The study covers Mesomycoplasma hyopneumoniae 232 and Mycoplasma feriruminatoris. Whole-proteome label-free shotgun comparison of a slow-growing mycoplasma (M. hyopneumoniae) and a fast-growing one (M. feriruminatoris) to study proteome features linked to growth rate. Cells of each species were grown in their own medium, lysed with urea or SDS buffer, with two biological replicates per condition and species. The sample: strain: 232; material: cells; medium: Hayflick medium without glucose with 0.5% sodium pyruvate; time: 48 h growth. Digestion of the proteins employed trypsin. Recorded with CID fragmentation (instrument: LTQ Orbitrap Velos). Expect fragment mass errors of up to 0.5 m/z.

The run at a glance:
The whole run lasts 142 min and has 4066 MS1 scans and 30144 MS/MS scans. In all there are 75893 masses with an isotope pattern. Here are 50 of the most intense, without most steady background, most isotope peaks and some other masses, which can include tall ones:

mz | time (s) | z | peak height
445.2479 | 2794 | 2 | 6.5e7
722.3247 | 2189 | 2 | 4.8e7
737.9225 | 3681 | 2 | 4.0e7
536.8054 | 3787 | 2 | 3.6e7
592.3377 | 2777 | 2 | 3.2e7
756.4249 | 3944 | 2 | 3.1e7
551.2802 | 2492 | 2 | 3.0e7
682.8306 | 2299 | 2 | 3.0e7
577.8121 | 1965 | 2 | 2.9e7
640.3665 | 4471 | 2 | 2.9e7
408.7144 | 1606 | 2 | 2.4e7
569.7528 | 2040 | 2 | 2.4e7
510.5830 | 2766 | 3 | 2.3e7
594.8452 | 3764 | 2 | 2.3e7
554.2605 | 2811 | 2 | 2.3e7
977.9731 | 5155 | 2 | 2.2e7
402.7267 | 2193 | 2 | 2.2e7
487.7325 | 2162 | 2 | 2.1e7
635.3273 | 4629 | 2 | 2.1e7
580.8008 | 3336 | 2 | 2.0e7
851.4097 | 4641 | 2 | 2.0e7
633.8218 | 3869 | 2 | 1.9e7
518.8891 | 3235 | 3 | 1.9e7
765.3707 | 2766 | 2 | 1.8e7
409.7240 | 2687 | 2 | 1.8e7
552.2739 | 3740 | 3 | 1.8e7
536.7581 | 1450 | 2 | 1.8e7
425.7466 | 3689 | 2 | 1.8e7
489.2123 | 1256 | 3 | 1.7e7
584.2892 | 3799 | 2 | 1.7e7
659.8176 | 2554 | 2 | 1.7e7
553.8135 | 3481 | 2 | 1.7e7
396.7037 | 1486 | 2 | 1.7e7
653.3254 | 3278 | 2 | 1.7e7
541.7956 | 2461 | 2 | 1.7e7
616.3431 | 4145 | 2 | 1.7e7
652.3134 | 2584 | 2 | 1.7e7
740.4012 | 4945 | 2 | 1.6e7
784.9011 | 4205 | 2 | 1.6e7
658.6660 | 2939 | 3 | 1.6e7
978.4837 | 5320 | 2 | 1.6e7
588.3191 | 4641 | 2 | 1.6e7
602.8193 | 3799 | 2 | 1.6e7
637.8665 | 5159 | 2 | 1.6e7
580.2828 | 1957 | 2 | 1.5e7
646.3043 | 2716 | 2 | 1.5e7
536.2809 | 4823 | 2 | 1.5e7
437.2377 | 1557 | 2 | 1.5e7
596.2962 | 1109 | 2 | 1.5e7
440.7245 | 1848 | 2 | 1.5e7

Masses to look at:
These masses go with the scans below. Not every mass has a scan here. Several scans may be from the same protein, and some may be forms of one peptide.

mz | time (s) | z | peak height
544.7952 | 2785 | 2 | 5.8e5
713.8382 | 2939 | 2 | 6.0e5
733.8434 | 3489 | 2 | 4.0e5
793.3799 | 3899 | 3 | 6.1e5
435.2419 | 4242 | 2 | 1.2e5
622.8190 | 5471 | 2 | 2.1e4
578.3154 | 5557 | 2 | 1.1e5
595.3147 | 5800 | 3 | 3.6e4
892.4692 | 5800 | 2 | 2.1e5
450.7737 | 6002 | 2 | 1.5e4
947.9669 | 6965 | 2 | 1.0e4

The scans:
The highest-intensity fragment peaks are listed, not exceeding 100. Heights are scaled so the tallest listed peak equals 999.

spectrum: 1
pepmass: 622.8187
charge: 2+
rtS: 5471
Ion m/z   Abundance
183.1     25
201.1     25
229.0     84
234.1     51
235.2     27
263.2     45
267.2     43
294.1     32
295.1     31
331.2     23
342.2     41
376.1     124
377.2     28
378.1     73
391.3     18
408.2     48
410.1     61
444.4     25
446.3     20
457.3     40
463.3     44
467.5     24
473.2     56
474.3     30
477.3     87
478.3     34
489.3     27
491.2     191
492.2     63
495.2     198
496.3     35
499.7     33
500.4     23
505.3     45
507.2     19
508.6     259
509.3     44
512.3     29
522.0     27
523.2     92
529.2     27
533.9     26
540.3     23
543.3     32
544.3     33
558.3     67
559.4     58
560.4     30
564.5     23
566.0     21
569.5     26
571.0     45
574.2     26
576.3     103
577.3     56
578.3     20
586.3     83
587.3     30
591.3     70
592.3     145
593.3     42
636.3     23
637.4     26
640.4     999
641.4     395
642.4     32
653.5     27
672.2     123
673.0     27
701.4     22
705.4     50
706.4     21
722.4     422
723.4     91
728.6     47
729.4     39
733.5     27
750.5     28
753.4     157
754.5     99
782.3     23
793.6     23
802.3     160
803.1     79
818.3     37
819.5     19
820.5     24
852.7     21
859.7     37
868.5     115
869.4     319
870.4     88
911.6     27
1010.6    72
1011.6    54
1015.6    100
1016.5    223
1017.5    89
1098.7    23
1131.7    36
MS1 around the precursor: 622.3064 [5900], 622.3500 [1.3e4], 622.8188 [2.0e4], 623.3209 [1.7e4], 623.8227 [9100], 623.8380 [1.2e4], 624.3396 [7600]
Match: LDFFLNSNFK 0.99
Identified fragments: 722.4 y_6, 869.4 y_7, 508.6 y_8++, 1016.5 y_8, 495.2 y_4, 376.1 b_3, 523.2 b_4, 723.4 y_6 13C, 1017.5 y_8 13C, 870.4 y_7 13C, 477.3 y_4-H2O, 229.0 b_2, 591.3 y_5-H2O, 408.2 y_3, 496.3 y_4 13C, 294.1 y_2, 377.2 b_3 13C, 750.5 b_6, 201.1 a_2, 636.3 b_5

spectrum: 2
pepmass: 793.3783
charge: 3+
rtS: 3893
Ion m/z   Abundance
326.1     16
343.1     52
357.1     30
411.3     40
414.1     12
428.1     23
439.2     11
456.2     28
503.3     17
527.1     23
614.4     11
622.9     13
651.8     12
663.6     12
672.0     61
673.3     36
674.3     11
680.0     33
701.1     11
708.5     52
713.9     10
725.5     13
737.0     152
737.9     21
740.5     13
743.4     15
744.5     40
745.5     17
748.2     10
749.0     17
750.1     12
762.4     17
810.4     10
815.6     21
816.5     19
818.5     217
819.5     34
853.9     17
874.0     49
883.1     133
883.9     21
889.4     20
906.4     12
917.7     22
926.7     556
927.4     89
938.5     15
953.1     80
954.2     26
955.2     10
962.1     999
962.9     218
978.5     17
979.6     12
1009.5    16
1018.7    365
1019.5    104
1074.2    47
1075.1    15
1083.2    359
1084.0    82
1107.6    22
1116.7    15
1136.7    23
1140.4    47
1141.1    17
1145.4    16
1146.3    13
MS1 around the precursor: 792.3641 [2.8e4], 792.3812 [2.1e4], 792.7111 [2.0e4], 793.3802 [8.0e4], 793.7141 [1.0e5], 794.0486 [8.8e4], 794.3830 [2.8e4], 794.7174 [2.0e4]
Match: VNEIASEYGGGGHEYAAGINLEK 0.99
Identified fragments: 962.1 y_19++, 926.7 y_18++, 1018.7 y_20++, 1083.2 y_21++, 818.5 y_16++, 737.0 y_15++, 883.1 y_17++, 343.1 b_3, 708.5 y_14++, 744.5 y_7, 680.0 y_13++, 456.2 b_4, 527.1 b_5, 815.6 y_8, 745.5 y_7 13C

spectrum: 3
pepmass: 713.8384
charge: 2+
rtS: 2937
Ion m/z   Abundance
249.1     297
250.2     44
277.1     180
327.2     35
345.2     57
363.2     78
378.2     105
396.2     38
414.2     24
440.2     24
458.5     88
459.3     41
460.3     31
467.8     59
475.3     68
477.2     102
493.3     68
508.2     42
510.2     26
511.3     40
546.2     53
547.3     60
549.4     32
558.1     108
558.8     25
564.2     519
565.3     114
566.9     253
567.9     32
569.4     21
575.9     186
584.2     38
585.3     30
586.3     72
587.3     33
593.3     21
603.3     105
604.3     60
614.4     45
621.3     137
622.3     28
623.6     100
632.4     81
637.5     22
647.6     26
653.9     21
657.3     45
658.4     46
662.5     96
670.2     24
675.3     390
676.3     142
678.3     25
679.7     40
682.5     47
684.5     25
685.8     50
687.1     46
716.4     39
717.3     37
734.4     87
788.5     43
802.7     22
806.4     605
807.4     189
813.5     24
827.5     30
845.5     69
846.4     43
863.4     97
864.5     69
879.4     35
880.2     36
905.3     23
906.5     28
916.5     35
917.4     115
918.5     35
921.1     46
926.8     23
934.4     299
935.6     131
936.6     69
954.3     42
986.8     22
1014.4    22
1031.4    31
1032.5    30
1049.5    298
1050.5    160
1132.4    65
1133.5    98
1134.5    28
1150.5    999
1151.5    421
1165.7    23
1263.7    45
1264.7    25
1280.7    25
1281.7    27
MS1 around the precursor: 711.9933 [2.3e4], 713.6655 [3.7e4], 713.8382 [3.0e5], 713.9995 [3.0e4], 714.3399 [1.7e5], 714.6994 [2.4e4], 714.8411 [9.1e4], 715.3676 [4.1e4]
Match: YLTDQIESNTDK 0.99
Identified fragments: 1150.5 y_10, 806.4 y_7, 564.2 y_5, 1151.5 y_10 13C, 675.3 y_6-H2O, 934.4 y_8, 1049.5 y_9, 249.1 a_2, 566.9 y_10-H2O++, 807.4 y_7 13C, 575.9 y_10++, 277.1 b_2, 1050.5 y_9 13C, 621.3 b_5, 935.6 y_8 13C, 917.4 y_8-NH3, 565.3 y_5 13C, 378.2 b_3, 603.3 b_5-H2O, 477.2 y_4, 1133.5 y_10-NH3, 863.4 b_7, 734.4 b_6, 632.4 y_11++, 363.2 y_3, 493.3 b_4, 475.3 b_4-H2O, 1132.4 y_10-H2O, 547.3 y_5-NH3, 345.2 y_3-H2O, 546.2 y_5-H2O, 788.5 y_7-H2O, 716.4 b_6-H2O, 918.5 y_8-NH3 13C, 916.5 y_8-H2O, 1031.4 y_9-H2O, 1134.5 y_10-NH3 13C, 622.3 b_5 13C, 1165.7 b_10, 593.3 a_5

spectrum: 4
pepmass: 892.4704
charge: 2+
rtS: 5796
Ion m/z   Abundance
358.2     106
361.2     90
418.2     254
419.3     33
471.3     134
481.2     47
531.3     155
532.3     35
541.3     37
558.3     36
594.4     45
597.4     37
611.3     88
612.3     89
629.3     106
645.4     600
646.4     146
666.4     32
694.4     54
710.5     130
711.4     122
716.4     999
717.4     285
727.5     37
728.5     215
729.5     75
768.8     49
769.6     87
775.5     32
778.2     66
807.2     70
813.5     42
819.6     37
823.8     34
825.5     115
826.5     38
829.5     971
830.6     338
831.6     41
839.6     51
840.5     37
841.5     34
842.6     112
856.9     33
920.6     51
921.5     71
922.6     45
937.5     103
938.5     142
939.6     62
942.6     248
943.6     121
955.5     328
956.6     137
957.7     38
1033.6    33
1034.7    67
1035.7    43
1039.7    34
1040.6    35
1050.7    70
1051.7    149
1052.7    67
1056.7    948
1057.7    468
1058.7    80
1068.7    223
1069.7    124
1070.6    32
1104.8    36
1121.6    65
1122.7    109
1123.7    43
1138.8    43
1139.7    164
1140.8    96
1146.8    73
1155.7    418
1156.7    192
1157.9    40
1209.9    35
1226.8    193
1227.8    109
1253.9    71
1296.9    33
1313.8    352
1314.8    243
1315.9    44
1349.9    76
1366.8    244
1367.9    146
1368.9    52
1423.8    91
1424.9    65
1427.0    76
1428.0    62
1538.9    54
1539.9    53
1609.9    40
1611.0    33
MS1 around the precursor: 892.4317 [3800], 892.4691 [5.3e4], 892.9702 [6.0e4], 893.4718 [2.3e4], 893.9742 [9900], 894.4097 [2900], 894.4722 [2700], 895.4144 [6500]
Match: NDQLSAVNILANIGDAR 0.99
Identified fragments: 716.4 y_7, 829.5 y_8, 1056.7 y_10, 645.4 y_6, 1057.7 y_10 13C, 1155.7 y_11, 1313.8 y_13, 830.6 y_8 13C, 955.5 b_9, 717.4 y_7 13C, 418.2 y_4, 942.6 y_9, 1366.8 b_13, 1314.8 y_13 13C, 1068.7 b_10, 728.5 b_7, 1226.8 y_12, 1156.7 y_11 13C, 1139.7 b_11, 531.3 y_5, 1051.7 b_10-NH3, 1367.9 b_13 13C, 646.4 y_6 13C, 938.5 b_9-NH3, 956.6 b_9 13C, 471.3 b_4, 710.5 b_7-H2O, 1069.7 b_10 13C, 943.6 y_9 13C, 825.5 b_8-NH3, 842.6 b_8, 1122.7 b_11-NH3, 1227.8 y_12 13C, 629.3 b_6, 358.2 b_3, 937.5 b_9-H2O, 1140.8 b_11 13C, 1423.8 b_14, 361.2 y_3, 612.3 b_6-NH3, 611.3 b_6-H2O, 1427.0 y_14, 729.5 b_7 13C, 1050.7 b_10-H2O, 1052.7 b_10-NH3 13C, 1424.9 b_14 13C, 1121.6 b_11-H2O, 1428.0 y_14 13C, 939.6 b_9-NH3 13C, 1538.9 b_15, 1539.9 b_15 13C, 1123.7 b_11-NH3 13C, 1609.9 b_16, 826.5 b_8-NH3 13C, 541.3 b_5-NH3, 558.3 b_5, 532.3 y_5 13C, 1039.7 y_10-NH3, 1296.9 y_13-NH3, 419.3 y_4 13C, 1611.0 b_16 13C

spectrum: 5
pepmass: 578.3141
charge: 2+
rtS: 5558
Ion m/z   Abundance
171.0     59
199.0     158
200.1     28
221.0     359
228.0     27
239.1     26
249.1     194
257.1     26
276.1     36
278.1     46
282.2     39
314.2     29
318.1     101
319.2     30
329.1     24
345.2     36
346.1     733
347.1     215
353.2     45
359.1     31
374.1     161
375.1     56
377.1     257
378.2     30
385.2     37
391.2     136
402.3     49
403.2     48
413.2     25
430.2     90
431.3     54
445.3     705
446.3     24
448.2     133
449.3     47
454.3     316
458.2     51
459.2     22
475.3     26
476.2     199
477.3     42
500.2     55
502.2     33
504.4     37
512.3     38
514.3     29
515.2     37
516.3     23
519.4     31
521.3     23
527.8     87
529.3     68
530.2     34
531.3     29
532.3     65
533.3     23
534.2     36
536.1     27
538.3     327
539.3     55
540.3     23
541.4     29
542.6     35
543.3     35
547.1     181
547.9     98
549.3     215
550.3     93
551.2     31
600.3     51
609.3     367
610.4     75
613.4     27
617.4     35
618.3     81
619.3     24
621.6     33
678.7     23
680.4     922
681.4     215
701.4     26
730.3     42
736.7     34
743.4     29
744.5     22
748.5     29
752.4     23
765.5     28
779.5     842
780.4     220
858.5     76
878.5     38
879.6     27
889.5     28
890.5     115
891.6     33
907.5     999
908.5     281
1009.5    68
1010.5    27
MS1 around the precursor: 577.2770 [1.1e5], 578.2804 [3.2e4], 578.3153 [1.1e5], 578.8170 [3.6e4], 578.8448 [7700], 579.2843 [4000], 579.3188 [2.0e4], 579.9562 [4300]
Match: TFQVAAFLMK 0.99
Identified fragments: 907.5 y_8, 680.4 y_6, 779.5 y_7, 609.3 y_5, 221.0 a_2, 538.3 y_4, 454.3 y_8++, 908.5 y_8 13C, 377.1 b_3, 780.4 y_7 13C, 681.4 y_6 13C, 476.2 b_4, 249.1 b_2, 374.1 y_3-NH3, 391.2 y_3, 448.2 a_4, 890.5 y_8-NH3, 527.8 y_9++, 618.3 b_6, 610.4 y_5 13C, 1009.5 b_9, 529.3 b_5-H2O, 375.1 y_3-NH3 13C, 539.3 y_4 13C, 600.3 b_6-H2O, 458.2 b_4-H2O, 278.1 y_2, 477.3 b_4 13C, 878.5 b_8, 891.6 y_8-NH3 13C, 359.1 b_3-H2O, 378.2 b_3 13C, 765.5 b_7, 1010.5 b_9 13C, 879.6 b_8 13C, 619.3 b_6 13C

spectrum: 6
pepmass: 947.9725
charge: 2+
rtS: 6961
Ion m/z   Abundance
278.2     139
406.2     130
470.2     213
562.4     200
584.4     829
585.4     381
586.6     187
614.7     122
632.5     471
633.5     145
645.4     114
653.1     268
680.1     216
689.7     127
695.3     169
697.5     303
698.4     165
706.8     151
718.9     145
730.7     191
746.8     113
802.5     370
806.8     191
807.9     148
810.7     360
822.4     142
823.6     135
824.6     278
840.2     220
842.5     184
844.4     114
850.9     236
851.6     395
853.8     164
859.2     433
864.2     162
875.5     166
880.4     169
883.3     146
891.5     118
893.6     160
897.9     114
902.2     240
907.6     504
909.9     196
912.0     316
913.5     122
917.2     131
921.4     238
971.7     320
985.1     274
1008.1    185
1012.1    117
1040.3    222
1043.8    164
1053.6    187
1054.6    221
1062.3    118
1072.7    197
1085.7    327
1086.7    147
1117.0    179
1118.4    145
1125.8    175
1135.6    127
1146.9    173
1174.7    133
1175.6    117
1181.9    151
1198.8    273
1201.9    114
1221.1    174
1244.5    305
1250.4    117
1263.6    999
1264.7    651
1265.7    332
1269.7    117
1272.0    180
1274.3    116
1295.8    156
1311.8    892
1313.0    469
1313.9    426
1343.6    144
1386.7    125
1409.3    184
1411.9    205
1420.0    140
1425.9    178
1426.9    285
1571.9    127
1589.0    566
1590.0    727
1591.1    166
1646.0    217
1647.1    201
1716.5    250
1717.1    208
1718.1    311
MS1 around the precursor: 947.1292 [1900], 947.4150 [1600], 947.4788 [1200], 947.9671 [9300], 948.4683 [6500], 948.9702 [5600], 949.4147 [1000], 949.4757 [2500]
Match: IIEEFPIENLINYGAC[+57.0215] 0.90
Identified fragments: 1263.6 y_11, 1311.8 b_11, 584.4 y_5, 1264.7 y_11 13C, 1589.0 b_13, 632.5 b_5, 1313.0 b_11 13C, 585.4 y_5 13C, 810.7 y_7, 1085.7 b_9, 971.7 b_8, 697.5 y_6, 824.6 b_7-H2O, 1198.8 b_10, 1646.0 b_14, 470.2 y_4, 1717.1 b_15, 1647.1 b_14 13C, 1053.6 y_9, 842.5 b_7, 1425.9 b_12, 698.4 y_6 13C, 1086.7 b_9 13C, 633.5 b_5 13C, 1571.9 b_13-NH3

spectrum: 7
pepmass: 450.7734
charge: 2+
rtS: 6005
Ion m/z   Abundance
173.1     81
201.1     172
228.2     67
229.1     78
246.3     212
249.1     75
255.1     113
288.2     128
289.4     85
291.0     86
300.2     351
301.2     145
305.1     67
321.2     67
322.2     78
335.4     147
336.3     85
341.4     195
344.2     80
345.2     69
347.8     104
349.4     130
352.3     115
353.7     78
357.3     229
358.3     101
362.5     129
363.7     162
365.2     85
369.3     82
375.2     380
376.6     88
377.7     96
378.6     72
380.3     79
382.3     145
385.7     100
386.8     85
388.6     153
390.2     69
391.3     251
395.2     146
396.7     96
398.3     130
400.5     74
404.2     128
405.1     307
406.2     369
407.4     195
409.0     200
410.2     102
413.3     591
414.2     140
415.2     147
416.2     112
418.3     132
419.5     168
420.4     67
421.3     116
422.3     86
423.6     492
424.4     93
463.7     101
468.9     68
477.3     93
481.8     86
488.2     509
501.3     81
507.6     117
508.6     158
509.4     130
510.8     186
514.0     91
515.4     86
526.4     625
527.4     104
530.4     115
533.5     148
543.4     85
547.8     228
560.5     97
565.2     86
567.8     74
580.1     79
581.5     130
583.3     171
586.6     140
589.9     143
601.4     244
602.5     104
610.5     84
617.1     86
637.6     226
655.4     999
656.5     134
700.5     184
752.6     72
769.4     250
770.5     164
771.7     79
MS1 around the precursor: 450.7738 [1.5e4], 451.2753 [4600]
Match: SLVLLENI 0.99
Identified fragments: 655.4 b_6, 526.4 b_5, 413.3 b_4, 488.2 y_4, 375.2 y_3, 300.2 b_3, 769.4 b_7, 601.4 y_5, 700.5 y_6, 201.1 b_2, 414.2 b_4 13C, 656.5 b_6 13C, 527.4 b_5 13C, 602.5 y_5 13C, 173.1 a_2, 229.1 y_2-NH3, 228.2 y_2-H2O

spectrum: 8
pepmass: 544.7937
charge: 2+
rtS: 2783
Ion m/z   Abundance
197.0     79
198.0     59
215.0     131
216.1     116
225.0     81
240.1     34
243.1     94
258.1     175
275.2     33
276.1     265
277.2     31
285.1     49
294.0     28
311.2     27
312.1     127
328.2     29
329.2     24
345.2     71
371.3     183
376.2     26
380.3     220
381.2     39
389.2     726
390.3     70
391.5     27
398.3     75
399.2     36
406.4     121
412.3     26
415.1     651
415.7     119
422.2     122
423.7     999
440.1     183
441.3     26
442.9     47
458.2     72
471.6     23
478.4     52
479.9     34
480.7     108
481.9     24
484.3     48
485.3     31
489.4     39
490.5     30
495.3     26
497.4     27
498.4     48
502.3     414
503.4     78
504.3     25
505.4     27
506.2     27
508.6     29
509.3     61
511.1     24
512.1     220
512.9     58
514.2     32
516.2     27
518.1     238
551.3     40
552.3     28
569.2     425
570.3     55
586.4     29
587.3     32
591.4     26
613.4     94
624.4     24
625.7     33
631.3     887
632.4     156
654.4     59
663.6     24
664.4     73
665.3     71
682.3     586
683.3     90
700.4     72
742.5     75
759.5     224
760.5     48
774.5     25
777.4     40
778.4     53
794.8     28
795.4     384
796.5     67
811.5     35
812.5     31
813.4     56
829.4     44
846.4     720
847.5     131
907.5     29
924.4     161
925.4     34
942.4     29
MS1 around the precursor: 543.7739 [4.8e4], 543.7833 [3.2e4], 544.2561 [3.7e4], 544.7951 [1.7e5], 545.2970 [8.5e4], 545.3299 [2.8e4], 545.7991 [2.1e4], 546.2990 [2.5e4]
Match: EISQEIIEK 0.99
Identified fragments: 423.7 y_7++, 631.3 y_5, 389.2 y_3, 846.4 y_7, 682.3 b_6-H2O, 569.2 b_5-H2O, 502.3 y_4, 795.4 b_7-H2O, 276.1 y_2, 759.5 y_6, 380.3 y_6++, 371.3 y_3-H2O or y_6-H2O++, 258.1 y_2-H2O, 924.4 b_8-H2O, 632.4 y_5 13C, 215.0 a_2, 847.5 y_7 13C, 312.1 b_3-H2O, 480.7 y_8++, 243.1 b_2, 613.4 y_5-H2O, 225.0 b_2-H2O, 503.4 y_4 13C, 700.4 b_6, 458.2 b_4, 390.3 y_3 13C, 813.4 b_7, 570.3 b_5-H2O 13C, 760.5 y_6 13C, 484.3 y_4-H2O, 829.4 y_7-NH3, 587.3 b_5, 942.4 b_8

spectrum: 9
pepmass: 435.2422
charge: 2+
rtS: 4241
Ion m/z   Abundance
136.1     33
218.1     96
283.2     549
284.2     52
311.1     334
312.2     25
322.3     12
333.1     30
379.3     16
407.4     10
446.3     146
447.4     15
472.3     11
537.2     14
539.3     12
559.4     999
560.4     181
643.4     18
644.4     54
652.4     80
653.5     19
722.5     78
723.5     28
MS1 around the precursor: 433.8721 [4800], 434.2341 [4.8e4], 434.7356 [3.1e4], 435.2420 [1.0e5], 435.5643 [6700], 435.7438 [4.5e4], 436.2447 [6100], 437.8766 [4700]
Match: FYLLDAK 0.99
Identified fragments: 559.4 y_5, 283.2 a_2, 311.1 b_2, 560.4 y_5 13C, 446.3 y_4, 218.1 y_2, 652.4 b_5, 722.5 y_6, 136.1 Y immonium, 333.1 y_3, 653.5 b_5 13C, 447.4 y_4 13C

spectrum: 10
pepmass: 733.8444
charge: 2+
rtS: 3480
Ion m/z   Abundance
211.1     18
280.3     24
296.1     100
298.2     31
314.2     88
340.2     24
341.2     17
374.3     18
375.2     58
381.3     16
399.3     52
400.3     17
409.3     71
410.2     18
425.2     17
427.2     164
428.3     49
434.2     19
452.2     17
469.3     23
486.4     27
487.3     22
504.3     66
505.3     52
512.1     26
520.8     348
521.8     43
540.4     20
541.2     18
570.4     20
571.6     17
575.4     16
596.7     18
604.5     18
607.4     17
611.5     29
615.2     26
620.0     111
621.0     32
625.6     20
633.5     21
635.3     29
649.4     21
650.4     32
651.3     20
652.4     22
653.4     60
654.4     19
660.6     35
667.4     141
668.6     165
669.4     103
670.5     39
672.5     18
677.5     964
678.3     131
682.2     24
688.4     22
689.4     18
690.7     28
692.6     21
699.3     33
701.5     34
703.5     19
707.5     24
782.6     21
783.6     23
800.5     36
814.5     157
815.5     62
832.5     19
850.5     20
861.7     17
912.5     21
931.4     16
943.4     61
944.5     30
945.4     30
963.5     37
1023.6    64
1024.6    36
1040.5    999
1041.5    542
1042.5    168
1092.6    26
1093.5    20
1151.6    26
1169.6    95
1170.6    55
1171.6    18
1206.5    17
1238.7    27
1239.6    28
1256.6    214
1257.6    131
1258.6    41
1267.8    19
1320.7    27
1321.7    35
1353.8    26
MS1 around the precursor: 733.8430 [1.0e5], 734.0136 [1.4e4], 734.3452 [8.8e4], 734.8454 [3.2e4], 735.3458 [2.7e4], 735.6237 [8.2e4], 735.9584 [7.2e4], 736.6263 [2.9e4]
Match: LPSEPEFYENNK 0.99
Identified fragments: 1040.5 y_8, 677.5 y_11++, 1041.5 y_8 13C, 520.8 y_8++, 1256.6 y_10, 668.6 y_11-H2O++, 427.2 b_4, 814.5 y_6, 667.4 y_5, 1257.6 y_10 13C, 620.0 y_10-H2O++, 1169.6 y_9, 409.3 b_4-H2O, 504.3 y_4, 815.5 y_6 13C, 943.4 y_7, 653.4 b_6, 375.2 y_3, 1170.6 y_9 13C, 399.3 a_4, 428.3 b_4 13C, 963.5 b_8, 800.5 b_7, 650.4 y_5-NH3, 298.2 b_3, 945.4 b_8-H2O, 944.5 y_7 13C, 635.3 b_6-H2O, 1239.6 y_10-NH3, 1238.7 y_10-H2O, 1320.7 b_11, 1151.6 y_9-H2O, 1092.6 b_9, 280.3 b_3-H2O, 1093.5 b_9 13C, 654.4 b_6 13C, 410.2 b_4-H2O 13C

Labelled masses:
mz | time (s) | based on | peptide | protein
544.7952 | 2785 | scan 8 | EISQEIIEK | mhp005
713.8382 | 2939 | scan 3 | YLTDQIESNTDK | mhp473
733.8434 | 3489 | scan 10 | LPSEPEFYENNK | mhp473
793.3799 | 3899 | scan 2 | VNEIASEYGGGGHEYAAGINLEK | mhp005
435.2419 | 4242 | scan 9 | FYLLDAK | mhp473
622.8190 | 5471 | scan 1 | LDFFLNSNFK | mhp005
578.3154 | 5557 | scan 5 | TFQVAAFLMK | mhp005
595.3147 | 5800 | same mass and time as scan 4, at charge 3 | NDQLSAVNILANIGDAR | mhp005
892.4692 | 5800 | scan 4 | NDQLSAVNILANIGDAR | mhp005
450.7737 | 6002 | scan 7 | SLVLLENI | mhp473
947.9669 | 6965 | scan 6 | IIEEFPIENLINYGAC[+57.0215] | mhp473

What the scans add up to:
- Scans 1, 2, 4, 5 and 8: 5 peptides of Uncharacterized protein (mhp005, Q602E5, Mesomycoplasma hyopneumoniae). These scans cover residues 98-107, 178-187, 240-256, 279-301 and 307-315 of its 327 residues.
- Scans 3, 6, 7, 9 and 10: 5 peptides of Nucleoside phosphorylase domain-containing protein (mhp473, Q600I2, Mesomycoplasma hyopneumoniae). These scans cover residues 68-83, 104-110, 119-130, 182-193 and 211-218 of its 218 residues.